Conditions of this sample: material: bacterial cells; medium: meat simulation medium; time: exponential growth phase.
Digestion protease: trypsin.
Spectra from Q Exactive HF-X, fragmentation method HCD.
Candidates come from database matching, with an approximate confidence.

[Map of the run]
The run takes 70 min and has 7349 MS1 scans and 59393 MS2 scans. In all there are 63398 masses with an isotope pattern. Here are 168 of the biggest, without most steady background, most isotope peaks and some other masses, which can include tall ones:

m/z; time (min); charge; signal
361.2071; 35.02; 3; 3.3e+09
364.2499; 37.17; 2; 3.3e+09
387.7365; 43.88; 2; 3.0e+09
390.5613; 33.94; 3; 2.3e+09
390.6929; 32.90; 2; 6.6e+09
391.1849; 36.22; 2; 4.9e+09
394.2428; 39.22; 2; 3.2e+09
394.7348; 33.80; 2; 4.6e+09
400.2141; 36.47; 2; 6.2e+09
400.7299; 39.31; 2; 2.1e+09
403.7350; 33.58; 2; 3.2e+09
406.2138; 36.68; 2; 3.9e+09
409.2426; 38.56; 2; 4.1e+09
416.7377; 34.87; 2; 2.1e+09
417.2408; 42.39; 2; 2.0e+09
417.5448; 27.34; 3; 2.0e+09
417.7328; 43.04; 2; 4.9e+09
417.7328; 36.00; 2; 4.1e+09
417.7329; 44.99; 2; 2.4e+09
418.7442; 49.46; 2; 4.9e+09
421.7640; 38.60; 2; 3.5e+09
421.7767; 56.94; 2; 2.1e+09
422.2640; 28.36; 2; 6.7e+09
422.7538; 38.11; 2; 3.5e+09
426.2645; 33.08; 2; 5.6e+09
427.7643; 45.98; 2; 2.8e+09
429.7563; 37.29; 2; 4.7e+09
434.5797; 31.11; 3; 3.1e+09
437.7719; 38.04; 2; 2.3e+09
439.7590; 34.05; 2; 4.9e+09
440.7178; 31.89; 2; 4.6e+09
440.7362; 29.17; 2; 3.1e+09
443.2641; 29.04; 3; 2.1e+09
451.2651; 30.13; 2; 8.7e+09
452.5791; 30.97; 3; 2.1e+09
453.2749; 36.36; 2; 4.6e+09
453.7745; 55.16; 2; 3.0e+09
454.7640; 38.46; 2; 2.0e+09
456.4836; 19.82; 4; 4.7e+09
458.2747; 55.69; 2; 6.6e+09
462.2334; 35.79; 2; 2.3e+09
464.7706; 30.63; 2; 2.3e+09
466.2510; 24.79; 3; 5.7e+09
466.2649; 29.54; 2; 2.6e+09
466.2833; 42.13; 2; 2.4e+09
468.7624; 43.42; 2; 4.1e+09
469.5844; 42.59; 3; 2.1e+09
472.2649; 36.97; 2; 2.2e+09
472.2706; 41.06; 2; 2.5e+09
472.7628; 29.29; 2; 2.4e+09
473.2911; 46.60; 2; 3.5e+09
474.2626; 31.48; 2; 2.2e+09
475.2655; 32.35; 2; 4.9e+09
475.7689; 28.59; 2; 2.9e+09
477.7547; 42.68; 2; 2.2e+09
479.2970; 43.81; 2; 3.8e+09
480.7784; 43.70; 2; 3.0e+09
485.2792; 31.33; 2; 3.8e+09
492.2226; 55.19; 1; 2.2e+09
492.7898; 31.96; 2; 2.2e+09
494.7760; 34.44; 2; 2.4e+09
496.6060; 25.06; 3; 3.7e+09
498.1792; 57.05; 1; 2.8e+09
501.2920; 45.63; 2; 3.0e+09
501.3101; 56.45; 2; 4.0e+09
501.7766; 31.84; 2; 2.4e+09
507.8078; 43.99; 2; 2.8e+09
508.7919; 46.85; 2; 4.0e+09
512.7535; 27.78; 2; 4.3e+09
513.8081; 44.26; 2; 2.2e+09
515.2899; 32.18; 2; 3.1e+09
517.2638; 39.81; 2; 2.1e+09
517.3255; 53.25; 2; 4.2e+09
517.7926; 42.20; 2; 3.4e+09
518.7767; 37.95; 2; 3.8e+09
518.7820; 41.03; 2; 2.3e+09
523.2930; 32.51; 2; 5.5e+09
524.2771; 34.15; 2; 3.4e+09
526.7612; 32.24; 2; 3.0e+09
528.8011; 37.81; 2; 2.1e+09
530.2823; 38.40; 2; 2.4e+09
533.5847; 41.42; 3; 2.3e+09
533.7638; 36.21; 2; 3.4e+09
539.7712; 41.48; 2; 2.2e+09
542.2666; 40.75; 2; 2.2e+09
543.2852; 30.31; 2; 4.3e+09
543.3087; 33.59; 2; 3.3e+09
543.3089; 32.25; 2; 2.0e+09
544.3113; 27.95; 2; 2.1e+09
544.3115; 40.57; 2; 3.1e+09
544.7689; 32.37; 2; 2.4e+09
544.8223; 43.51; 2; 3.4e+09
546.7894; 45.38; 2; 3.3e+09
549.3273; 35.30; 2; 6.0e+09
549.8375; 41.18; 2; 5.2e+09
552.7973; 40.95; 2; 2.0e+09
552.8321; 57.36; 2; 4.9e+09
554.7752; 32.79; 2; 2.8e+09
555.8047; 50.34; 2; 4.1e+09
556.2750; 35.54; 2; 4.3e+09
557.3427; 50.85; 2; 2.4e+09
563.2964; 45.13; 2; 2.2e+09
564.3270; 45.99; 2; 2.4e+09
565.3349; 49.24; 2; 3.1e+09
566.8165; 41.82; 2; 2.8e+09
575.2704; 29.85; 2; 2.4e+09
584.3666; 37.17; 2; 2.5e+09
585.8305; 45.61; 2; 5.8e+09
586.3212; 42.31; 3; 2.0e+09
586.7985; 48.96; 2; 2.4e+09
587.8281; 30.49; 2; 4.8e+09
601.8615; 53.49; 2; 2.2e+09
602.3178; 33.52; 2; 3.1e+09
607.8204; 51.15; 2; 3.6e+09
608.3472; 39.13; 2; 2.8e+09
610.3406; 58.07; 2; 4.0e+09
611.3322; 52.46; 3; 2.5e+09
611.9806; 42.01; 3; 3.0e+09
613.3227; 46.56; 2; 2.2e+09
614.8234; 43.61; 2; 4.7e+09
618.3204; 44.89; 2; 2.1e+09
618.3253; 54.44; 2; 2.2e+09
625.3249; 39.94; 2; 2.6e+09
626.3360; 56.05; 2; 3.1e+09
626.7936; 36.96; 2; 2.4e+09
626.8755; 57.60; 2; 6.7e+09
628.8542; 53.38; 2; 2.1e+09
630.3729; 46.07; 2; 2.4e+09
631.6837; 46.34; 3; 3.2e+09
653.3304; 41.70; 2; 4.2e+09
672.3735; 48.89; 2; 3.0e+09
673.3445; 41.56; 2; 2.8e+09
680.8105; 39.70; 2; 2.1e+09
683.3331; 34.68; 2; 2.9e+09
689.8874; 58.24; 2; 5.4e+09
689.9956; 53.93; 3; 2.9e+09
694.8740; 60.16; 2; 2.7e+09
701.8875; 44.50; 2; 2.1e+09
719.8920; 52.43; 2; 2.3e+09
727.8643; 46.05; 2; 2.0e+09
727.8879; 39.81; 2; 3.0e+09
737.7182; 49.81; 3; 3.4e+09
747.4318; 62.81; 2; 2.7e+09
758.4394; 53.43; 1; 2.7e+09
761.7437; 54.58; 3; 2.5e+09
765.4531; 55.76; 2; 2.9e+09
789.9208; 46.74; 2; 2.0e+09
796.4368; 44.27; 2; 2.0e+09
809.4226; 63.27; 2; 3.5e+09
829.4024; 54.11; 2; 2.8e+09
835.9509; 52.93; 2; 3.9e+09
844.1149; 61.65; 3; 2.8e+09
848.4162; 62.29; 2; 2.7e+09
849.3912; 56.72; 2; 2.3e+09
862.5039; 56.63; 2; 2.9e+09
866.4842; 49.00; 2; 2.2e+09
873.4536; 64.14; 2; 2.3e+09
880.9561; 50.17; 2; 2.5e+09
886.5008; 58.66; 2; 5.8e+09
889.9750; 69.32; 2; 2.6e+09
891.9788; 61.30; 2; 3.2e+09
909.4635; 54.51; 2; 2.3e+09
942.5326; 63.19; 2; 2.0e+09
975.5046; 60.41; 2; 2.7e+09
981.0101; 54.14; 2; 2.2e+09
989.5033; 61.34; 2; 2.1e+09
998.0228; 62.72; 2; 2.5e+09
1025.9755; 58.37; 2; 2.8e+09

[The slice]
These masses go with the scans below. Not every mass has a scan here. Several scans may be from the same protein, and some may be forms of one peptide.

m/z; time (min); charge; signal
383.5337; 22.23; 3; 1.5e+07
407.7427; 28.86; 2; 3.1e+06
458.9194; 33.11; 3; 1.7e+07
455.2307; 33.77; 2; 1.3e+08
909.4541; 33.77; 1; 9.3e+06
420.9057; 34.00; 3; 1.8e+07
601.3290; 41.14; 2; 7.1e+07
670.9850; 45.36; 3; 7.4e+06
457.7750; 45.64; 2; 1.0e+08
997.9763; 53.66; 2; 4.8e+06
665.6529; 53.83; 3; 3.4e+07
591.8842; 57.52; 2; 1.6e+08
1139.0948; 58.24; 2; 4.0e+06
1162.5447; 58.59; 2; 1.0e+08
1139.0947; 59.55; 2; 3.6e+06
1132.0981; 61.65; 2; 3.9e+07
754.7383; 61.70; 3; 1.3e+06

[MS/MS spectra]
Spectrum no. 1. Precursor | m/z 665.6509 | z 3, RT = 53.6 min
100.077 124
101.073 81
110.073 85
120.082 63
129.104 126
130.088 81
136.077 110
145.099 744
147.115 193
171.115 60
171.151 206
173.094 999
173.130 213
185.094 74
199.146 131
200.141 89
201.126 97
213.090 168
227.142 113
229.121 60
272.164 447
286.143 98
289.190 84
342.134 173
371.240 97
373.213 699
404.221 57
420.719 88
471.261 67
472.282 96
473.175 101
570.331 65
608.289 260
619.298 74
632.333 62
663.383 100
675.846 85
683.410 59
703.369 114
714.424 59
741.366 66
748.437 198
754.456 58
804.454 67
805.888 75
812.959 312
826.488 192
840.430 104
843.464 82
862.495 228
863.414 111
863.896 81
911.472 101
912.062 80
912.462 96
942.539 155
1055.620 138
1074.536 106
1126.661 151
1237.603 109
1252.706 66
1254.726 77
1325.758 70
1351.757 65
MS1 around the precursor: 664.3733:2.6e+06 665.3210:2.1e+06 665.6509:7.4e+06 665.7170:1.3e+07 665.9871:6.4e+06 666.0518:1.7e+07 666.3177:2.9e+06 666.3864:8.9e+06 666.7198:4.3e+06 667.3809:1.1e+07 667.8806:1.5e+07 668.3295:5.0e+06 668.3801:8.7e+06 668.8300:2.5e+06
Top hit: ATPDEMLYYAHALDDAAK (99%)
Ion assignments: 110.07 = immonium H, 129.10 = y(1)-H2O, 130.09 = y(1)-NH3, 136.08 = immonium Y, 145.10 = y(3)++, 147.12 = y(1), 173.09 = b(2), 185.09 = int(PD-CO), 200.14 = y(2)-H2O, 201.13 = y(2)-NH3, 213.09 = int(PD), 229.12 = int(LD), 272.16 = y(3)-NH3, 289.19 = y(3), 342.13 = int(PDE), 404.22 = y(4), 420.72 = y(8)++, 473.18 = int(PDEM), 608.29 = y(16)+++, 619.30 = y(11)++, 632.33 = y(6), 675.85 = y(12)++, 703.37 = y(7), 741.37 = y(13)++, 805.89 = y(14)++, 840.43 = y(8), 911.47 = y(9), 1074.54 = y(10), 1237.60 = y(11)

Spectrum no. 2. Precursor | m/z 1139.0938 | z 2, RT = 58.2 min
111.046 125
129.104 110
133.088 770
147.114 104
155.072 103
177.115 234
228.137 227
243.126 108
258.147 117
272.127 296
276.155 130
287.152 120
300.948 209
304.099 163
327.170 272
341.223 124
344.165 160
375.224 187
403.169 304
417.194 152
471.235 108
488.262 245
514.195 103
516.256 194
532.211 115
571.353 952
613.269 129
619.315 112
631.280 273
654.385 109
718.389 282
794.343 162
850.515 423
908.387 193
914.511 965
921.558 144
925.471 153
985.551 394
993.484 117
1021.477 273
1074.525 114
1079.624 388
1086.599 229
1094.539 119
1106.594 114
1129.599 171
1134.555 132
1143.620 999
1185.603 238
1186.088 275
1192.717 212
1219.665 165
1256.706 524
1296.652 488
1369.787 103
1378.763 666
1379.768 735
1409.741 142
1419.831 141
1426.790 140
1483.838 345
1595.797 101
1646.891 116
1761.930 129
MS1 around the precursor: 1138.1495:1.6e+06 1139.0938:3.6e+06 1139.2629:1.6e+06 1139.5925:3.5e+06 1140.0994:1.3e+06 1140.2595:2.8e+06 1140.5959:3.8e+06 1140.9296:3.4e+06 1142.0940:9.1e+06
Top hit: VGDMIDYGGLLGTAPVM(ox)PVVEK (99%)
Ion assignments: 129.10 = a(2), 147.11 = y(1), 228.14 = int(GGL), 258.15 = y(2)-H2O, 272.13 = b(3), 276.16 = y(2), 304.10 = int(GDM), 327.17 = int(GTAP), 341.22 = int(GGLL), 344.17 = int(PVM(ox)), 375.22 = y(3), 403.17 = b(4), 488.26 = a(5), 516.26 = b(5), 571.35 = y(5), 613.27 = b(6)-H2O, 631.28 = b(6), 654.39 = y(6)-CH4SO, 718.39 = y(6), 794.34 = b(7), 850.52 = y(8)-CH4SO, 908.39 = b(9), 914.51 = y(8), 985.55 = y(9), 993.48 = a(10), 1021.48 = b(10), 1079.62 = y(11)-CH4SO, 1086.60 = y(10), 1134.56 = b(11), 1143.62 = y(11), 1256.71 = y(12), 1369.79 = y(13), 1419.83 = y(15)-CH4SO, 1483.84 = y(15), 1646.89 = y(16), 1761.93 = y(17)

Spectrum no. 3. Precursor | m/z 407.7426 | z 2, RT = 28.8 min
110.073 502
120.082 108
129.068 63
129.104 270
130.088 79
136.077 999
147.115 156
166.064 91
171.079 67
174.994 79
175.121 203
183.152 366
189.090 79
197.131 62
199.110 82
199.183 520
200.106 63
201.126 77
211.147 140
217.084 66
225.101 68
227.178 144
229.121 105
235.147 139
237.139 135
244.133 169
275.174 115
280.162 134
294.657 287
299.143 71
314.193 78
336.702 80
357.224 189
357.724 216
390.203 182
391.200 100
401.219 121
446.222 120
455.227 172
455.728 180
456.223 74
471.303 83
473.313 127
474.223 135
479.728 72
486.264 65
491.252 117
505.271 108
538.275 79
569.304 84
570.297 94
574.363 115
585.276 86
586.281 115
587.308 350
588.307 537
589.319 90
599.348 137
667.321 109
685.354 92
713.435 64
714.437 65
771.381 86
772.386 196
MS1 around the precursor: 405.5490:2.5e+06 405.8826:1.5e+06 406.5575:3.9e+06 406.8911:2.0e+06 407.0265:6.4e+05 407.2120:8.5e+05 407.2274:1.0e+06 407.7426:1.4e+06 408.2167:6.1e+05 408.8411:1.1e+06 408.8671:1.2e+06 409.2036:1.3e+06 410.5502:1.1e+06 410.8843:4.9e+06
Top hit: ILPTN(deam)GAK (98%)
Ion assignments: 129.10 = y(1)-H2O, 130.09 = y(1)-NH3, 147.12 = y(1), 199.18 = a(2), 201.13 = y(2)-NH3, 227.18 = b(2), 275.17 = y(3), 294.66 = y(6)++, 390.20 = y(4), 474.22 = y(5)-NH3, 491.25 = y(5), 570.30 = y(6)-H2O, 588.31 = y(6)

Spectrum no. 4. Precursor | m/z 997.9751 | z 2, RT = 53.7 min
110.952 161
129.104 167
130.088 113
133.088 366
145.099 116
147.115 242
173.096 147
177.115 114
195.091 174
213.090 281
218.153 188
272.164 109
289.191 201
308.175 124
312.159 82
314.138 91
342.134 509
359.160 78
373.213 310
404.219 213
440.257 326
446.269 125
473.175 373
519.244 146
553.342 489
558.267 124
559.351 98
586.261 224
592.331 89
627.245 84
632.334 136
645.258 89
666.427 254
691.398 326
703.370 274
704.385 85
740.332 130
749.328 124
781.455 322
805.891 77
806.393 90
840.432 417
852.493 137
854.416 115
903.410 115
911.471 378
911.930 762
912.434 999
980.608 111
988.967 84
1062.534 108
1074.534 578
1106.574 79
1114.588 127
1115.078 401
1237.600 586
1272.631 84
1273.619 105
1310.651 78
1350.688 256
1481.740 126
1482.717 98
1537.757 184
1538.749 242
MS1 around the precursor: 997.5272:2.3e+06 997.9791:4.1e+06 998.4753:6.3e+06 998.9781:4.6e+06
Same neutral mass as scan 1, at another charge and at about the same time. The peaks in common include that scan's y(4), y(6), y(7), y(8), y(9), y(10), y(11) and y(14)++.
Top hit: ATPDEMLYYAHALDDAAK (99%)
Ion assignments: 129.10 = y(1)-H2O, 130.09 = y(1)-NH3, 145.10 = a(2), 147.12 = y(1), 173.10 = b(2), 218.15 = y(2), 272.16 = y(3)-NH3, 289.19 = y(3), 314.14 = int(TPD), 342.13 = int(PDE), 404.22 = y(4), 473.18 = int(PDEM), 519.24 = y(5), 586.26 = int(PDEML), 632.33 = y(6), 645.26 = b(6), 703.37 = y(7), 740.33 = b(7)-H2O, 749.33 = int(PDEMLY), 805.89 = y(14)++, 806.39 = y(14)++ isotope, 840.43 = y(8), 903.41 = b(8)-H2O, 911.47 = y(9), 911.93 = y(16)++, 912.43 = y(16)++ isotope, 988.97 = prec-H2O++, 1074.53 = y(10), 1237.60 = y(11), 1350.69 = y(12), 1481.74 = y(13)

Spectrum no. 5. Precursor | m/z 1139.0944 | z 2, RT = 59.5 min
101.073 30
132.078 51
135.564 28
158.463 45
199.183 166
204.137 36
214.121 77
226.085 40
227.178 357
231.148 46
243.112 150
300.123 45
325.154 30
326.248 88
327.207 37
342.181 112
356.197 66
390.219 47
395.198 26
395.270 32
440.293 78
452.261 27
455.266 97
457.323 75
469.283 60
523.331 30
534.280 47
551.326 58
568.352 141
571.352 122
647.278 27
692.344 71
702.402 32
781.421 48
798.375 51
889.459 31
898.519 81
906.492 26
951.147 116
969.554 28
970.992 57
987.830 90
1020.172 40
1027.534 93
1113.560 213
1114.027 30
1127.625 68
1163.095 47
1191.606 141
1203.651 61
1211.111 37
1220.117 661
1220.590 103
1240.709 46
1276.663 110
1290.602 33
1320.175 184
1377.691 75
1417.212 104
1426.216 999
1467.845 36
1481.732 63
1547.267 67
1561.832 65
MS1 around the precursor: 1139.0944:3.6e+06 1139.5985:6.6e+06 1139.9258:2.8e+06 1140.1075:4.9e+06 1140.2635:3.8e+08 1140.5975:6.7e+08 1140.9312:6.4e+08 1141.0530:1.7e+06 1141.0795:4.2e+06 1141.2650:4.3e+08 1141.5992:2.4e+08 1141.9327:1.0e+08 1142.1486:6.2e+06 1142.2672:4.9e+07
Top hit: VGDM(ox)IDYGGLLGTAPVMPVVEK (90%)
Ion assignments: 571.35 = y(5), 647.28 = b(6), 898.52 = y(8), 969.55 = y(9), 1127.63 = y(11), 1240.71 = y(12), 1467.85 = y(15)

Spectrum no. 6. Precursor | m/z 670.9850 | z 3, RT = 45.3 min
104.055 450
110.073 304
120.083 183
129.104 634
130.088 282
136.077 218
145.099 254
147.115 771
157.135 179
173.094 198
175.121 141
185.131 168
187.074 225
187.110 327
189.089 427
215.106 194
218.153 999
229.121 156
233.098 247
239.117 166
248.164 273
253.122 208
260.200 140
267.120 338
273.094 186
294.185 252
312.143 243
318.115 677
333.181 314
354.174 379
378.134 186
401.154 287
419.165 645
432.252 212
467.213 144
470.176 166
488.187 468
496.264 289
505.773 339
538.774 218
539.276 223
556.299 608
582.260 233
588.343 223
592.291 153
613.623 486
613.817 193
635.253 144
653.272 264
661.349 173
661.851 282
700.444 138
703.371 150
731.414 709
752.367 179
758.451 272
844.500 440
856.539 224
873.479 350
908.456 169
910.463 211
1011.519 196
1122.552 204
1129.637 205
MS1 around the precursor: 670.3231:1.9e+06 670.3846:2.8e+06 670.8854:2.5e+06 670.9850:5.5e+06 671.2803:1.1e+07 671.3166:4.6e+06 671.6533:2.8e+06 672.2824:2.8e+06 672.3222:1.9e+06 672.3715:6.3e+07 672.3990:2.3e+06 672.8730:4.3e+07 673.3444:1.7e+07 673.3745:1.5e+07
Relative to scan 4, the neutral mass is about 16.00 Da heavier. Shared peaks include that scan's b(2), y(1), y(2) and y(7).
Top hit: ATPDEM(ox)LYYAHALDDAAK (90%)
Ion assignments: 104.06 = immonium M, 110.07 = immonium H, 129.10 = y(1)-H2O, 130.09 = y(1)-NH3, 136.08 = immonium Y, 145.10 = y(3)++, 147.12 = y(1), 173.09 = b(2), 218.15 = y(2), 613.62 = y(16)+++, 703.37 = y(7)

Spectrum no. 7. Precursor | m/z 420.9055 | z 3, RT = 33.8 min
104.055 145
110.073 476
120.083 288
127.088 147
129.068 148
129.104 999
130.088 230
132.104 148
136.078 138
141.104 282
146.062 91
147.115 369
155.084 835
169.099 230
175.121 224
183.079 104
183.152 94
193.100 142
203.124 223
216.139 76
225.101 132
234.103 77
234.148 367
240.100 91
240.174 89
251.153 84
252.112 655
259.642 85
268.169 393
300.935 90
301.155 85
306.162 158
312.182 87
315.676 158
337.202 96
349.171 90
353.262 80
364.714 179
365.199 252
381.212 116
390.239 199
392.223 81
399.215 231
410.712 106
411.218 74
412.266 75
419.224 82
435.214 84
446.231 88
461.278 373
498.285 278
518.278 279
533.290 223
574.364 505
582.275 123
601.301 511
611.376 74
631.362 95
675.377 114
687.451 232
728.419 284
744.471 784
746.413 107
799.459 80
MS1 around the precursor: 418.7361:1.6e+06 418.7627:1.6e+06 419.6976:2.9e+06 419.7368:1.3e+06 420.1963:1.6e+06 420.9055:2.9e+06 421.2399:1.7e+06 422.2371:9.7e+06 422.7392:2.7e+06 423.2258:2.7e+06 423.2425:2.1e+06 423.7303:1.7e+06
Top hit: GGHIPAPIHSFK (98%)
Ion assignments: 110.07 = immonium H, 120.08 = immonium F, 129.10 = y(1)-H2O, 130.09 = y(1)-NH3, 147.12 = y(1), 234.10 = b(3)-H2O, 252.11 = b(3), 259.64 = y(4)++, 315.68 = b(7)++, 337.20 = a(4), 364.71 = y(6)++, 365.20 = b(4), 518.28 = y(4), 533.29 = b(6), 631.36 = y(5), 728.42 = y(6), 799.46 = y(7)

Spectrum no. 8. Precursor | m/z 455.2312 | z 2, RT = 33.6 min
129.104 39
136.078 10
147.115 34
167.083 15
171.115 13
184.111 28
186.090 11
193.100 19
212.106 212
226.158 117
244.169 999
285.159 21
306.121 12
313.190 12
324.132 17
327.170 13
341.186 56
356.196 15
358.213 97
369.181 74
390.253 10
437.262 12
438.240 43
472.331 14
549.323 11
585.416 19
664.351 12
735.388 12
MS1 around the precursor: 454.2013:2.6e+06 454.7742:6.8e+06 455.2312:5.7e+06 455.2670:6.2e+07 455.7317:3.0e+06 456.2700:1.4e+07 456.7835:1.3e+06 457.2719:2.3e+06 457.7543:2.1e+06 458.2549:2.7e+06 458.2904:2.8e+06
Top hit: SSADFINR (90%)
Ion assignments: 549.32 = y(4), 664.35 = y(5), 735.39 = y(6)

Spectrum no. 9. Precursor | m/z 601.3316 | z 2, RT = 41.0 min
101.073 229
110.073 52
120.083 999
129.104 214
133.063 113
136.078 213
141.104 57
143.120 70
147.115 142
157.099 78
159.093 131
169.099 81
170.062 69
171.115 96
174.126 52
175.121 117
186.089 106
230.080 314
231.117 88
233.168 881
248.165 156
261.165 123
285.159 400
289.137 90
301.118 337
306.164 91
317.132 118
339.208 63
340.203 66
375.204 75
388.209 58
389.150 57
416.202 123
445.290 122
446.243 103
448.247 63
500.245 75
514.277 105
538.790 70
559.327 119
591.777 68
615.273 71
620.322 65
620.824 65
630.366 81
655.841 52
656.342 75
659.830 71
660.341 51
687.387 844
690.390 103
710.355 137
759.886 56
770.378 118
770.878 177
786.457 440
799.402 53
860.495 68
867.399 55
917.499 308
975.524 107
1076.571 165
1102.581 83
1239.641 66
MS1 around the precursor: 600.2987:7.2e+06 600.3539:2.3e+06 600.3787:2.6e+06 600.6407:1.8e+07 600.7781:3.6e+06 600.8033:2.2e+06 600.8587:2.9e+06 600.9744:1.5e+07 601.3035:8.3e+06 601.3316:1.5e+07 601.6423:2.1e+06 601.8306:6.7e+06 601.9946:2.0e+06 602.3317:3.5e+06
Top hit: VGQMVGALAAER (99%)
Ion assignments: 101.07 = immonium Q, 129.10 = a(2), 157.10 = b(2), 175.12 = y(1), 285.16 = b(3), 317.13 = int(GQM), 375.20 = y(3), 388.21 = a(4), 416.20 = b(4), 446.24 = y(4), 514.28 = y(10)-H2O++, 559.33 = y(5), 630.37 = y(6), 687.39 = y(7), 786.46 = y(8), 917.50 = y(9), 1102.58 = y(11)

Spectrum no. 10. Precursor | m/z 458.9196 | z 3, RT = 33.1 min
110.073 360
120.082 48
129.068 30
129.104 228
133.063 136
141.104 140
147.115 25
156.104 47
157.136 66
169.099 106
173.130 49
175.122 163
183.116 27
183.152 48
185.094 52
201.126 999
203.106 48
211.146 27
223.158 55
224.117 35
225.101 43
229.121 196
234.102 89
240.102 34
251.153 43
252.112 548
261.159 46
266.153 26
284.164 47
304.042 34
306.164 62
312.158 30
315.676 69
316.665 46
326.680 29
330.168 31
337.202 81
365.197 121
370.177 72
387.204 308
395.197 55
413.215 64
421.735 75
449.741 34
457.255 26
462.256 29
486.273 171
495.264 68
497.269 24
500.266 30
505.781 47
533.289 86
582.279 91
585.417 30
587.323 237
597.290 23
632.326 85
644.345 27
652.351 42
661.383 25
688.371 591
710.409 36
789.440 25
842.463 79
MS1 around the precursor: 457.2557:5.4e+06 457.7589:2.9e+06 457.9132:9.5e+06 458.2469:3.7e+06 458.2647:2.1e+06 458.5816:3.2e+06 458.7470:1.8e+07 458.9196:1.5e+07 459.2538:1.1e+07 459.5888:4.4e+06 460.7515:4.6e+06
Against scan 7, this peptide measures about 114.04 Da heavier. The peaks in common include scan 7's b(3), b(4), b(6) and b(7)++. Shifted by that mass, divided by the ion's charge: that scan's y(1) to 261.16 (y(2) here), y(4) to 632.33 (y(5) here), y(4)++ to 316.67 (y(5)++ here), y(6) to 842.46 (y(7) here), y(6)++ to 421.74 (y(7)++ here).
Top hit: GGHIPAPIHSFKN (99%)
Ion assignments: 110.07 = immonium H, 120.08 = immonium F, 133.06 = y(1), 224.12 = a(3), 234.10 = b(3)-H2O, 252.11 = b(3), 261.16 = y(2), 266.15 = int(PAP), 315.68 = b(7)++, 316.67 = y(5)++, 337.20 = a(4), 365.20 = b(4), 421.74 = y(7)++, 457.26 = y(8)++, 462.26 = b(5), 495.26 = y(4), 497.27 = y(9)-NH3++, 500.27 = int(HSFK), 505.78 = y(9)++, 533.29 = b(6), 632.33 = y(5), 710.41 = int(PIHSFK), 842.46 = y(7)

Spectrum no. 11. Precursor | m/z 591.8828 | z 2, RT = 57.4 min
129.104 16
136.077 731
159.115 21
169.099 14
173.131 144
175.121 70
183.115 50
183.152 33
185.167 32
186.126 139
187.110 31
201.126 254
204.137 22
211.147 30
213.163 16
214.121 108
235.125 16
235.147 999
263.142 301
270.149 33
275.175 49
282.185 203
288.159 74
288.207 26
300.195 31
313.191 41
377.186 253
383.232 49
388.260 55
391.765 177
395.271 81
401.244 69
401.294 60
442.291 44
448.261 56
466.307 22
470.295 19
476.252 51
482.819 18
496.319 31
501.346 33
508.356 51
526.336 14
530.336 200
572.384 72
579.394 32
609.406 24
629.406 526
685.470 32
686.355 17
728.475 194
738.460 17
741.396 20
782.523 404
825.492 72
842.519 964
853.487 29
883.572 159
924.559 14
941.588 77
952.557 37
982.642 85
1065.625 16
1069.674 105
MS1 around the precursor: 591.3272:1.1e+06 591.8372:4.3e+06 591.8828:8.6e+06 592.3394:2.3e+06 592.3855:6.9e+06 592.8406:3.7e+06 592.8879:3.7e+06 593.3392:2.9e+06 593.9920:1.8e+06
Top hit: ISVTPIALIAGK (99%)
Ion assignments: 129.10 = y(1)-H2O, 173.13 = a(2), 183.12 = b(2)-H2O, 186.13 = y(2)-H2O, 187.11 = y(2)-NH3, 201.13 = b(2), 204.14 = y(2), 270.15 = int(SVT-H2O), 275.18 = y(3), 282.19 = b(3)-H2O, 288.16 = int(SVT), 300.20 = b(3), 383.23 = b(4)-H2O, 388.26 = y(4), 391.77 = y(8)++, 395.27 = int(PIAL), 401.24 = b(4), 442.29 = y(9)++, 482.82 = y(10)-H2O++, 501.35 = y(5), 508.36 = int(PIALI), 526.34 = y(11)-H2O++, 572.38 = y(6), 579.39 = int(PIALIA), 685.47 = y(7), 782.52 = y(8), 883.57 = y(9), 982.64 = y(10), 1069.67 = y(11)

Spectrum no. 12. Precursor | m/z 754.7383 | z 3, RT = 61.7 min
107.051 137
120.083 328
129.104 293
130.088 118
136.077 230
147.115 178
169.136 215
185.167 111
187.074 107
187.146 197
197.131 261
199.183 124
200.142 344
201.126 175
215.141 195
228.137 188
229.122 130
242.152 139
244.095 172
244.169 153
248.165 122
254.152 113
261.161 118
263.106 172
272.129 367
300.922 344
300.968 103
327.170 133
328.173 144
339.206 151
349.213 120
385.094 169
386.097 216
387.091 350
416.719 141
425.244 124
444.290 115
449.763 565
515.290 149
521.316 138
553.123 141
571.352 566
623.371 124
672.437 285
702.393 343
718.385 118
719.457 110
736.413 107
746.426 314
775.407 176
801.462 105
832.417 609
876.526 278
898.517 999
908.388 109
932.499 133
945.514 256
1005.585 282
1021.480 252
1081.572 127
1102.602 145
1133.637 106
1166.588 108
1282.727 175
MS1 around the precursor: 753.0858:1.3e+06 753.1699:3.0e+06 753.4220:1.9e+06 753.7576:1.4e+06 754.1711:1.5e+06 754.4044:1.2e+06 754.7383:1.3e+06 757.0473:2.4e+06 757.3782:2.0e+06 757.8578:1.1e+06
Top hit: VGDMIDYGGLLGTAPVMPVVEK as its M+1 isotope (90%)
Ion assignments: 129.10 = a(2), 130.09 = y(1)-NH3, 136.08 = immonium Y, 147.12 = y(1), 228.14 = int(GGL), 272.13 = b(3), 327.17 = int(GTAP), 328.17 = int(PVM), 425.24 = int(PVVE), 449.76 = y(8)++, 571.35 = y(5), 702.39 = y(6), 801.46 = y(7), 898.52 = y(8), 908.39 = b(9), 1021.48 = b(10)

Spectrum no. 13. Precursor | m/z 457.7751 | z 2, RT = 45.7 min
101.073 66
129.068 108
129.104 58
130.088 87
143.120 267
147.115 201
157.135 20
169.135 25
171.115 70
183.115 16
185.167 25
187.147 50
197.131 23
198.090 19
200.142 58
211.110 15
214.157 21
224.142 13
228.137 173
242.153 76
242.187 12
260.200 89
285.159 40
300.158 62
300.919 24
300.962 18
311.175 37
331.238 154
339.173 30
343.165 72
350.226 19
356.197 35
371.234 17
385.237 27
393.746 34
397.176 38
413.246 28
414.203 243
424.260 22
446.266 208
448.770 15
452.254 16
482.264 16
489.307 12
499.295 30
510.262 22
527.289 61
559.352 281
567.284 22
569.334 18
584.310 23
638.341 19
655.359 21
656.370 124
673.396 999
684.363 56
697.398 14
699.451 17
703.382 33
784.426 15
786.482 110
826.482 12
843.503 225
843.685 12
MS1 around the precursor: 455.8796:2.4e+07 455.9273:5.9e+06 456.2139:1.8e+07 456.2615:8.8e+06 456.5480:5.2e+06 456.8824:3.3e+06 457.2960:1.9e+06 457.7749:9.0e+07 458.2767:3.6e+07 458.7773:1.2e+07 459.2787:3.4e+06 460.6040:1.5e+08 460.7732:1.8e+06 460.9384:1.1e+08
Top hit: AGINLDAIK (99%)
Ion assignments: 101.07 = a(2), 129.07 = b(2), 129.10 = y(1)-H2O, 130.09 = y(1)-NH3, 143.12 = int(GI-CO), 147.12 = y(1), 171.12 = int(GI), 200.14 = int(IN-CO), 214.16 = a(3), 224.14 = b(3)-H2O, 228.14 = int(IN), 242.15 = b(3), 242.19 = y(2)-H2O, 260.20 = y(2), 285.16 = int(GIN), 300.16 = int(LDA), 331.24 = y(3), 339.17 = b(4)-NH3, 343.17 = int(NLD), 356.20 = b(4), 393.75 = y(7)++, 413.25 = y(8)-H2O++, 414.20 = int(NLDA), 446.27 = y(4), 448.77 = prec-H2O++, 452.25 = b(5)-NH3, 559.35 = y(5), 567.28 = b(6)-NH3, 584.31 = b(6), 656.37 = y(6)-NH3, 673.40 = y(6), 786.48 = y(7), 826.48 = y(8)-NH3, 843.50 = y(8)

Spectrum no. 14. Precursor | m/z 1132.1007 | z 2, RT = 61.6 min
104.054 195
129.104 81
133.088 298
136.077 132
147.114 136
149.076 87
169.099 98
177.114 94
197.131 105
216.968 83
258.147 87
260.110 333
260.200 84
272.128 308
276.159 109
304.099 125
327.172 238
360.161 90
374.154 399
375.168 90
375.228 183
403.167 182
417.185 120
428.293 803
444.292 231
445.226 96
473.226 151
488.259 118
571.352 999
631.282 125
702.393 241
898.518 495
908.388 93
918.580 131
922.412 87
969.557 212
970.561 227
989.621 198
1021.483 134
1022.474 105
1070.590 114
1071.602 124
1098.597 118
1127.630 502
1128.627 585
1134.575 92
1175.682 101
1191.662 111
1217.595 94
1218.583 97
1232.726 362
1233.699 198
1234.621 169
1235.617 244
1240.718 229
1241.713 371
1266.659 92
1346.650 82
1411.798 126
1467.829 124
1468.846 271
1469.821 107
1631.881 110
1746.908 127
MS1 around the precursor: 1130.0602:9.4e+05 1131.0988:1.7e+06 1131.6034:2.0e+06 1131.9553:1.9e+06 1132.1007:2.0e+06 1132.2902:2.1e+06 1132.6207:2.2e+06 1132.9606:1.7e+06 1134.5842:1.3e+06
Top hit: VGDMIDYGGLLGTAPVMPVVEK as its M+2 isotope (99%)
Ion assignments: 104.05 = immonium M, 129.10 = a(2), 136.08 = immonium Y, 147.11 = y(1), 258.15 = y(2)-H2O, 272.13 = b(3), 276.16 = y(2), 304.10 = int(GDM), 327.17 = int(GTAP), 360.16 = int(DMI), 375.23 = y(3), 403.17 = b(4), 417.19 = int(GDMI), 571.35 = y(5), 631.28 = b(6), 702.39 = y(6), 898.52 = y(8), 908.39 = b(9), 969.56 = y(9), 970.56 = y(9) isotope, 1021.48 = b(10), 1070.59 = y(10), 1071.60 = y(10) isotope, 1127.63 = y(11), 1128.63 = y(11) isotope, 1134.58 = b(11), 1240.72 = y(12), 1241.71 = y(12) isotope, 1467.83 = y(15)

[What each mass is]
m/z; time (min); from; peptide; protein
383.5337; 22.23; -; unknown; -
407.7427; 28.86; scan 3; ILPTN(deam)GAK; UPF0210 protein C122C_1217 (A0A9Q3XTA6)
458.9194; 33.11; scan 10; GGHIPAPIHSFKN; UPF0210 protein C122C_1217 (A0A9Q3XTA6)
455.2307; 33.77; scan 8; SSADFINR; UPF0210 protein C122C_1217 (A0A9Q3XTA6)
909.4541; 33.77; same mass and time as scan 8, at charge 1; SSADFINR; UPF0210 protein C122C_1217 (A0A9Q3XTA6)
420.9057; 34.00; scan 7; GGHIPAPIHSFK; UPF0210 protein C122C_1217 (A0A9Q3XTA6)
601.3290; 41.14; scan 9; VGQMVGALAAER; UPF0210 protein C122C_1217 (A0A9Q3XTA6)
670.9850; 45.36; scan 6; ATPDEM(ox)LYYAHALDDAAK; UPF0210 protein C122C_1217 (A0A9Q3XTA6)
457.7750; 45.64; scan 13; AGINLDAIK; UPF0210 protein C122C_1217 (A0A9Q3XTA6)
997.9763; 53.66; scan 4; ATPDEMLYYAHALDDAAK; UPF0210 protein C122C_1217 (A0A9Q3XTA6)
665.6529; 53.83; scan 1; ATPDEMLYYAHALDDAAK; UPF0210 protein C122C_1217 (A0A9Q3XTA6)
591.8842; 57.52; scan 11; ISVTPIALIAGK; UPF0210 protein C122C_1217 (A0A9Q3XTA6)
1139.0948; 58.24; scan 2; VGDMIDYGGLLGTAPVM(ox)PVVEK; UPF0210 protein C122C_1217 (A0A9Q3XTA6)
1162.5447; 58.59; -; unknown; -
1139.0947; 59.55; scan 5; VGDM(ox)IDYGGLLGTAPVMPVVEK; UPF0210 protein C122C_1217 (A0A9Q3XTA6)
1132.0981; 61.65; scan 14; VGDMIDYGGLLGTAPVMPVVEK as its M+2 isotope; UPF0210 protein C122C_1217 (A0A9Q3XTA6)
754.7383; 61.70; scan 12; VGDMIDYGGLLGTAPVMPVVEK as its M+1 isotope; UPF0210 protein C122C_1217 (A0A9Q3XTA6)

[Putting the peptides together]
- Scans 1, 2, 3, 4, 5, 6, 7, 8, 9, 10, 11, 12, 13 and 14: 9 peptides of UPF0210 protein C122C_1217 (C122C_1217, A0A9Q3XTA6). These scans cover residues 75-104, 154-162, 248-259 and 397-447 of its 447 residues.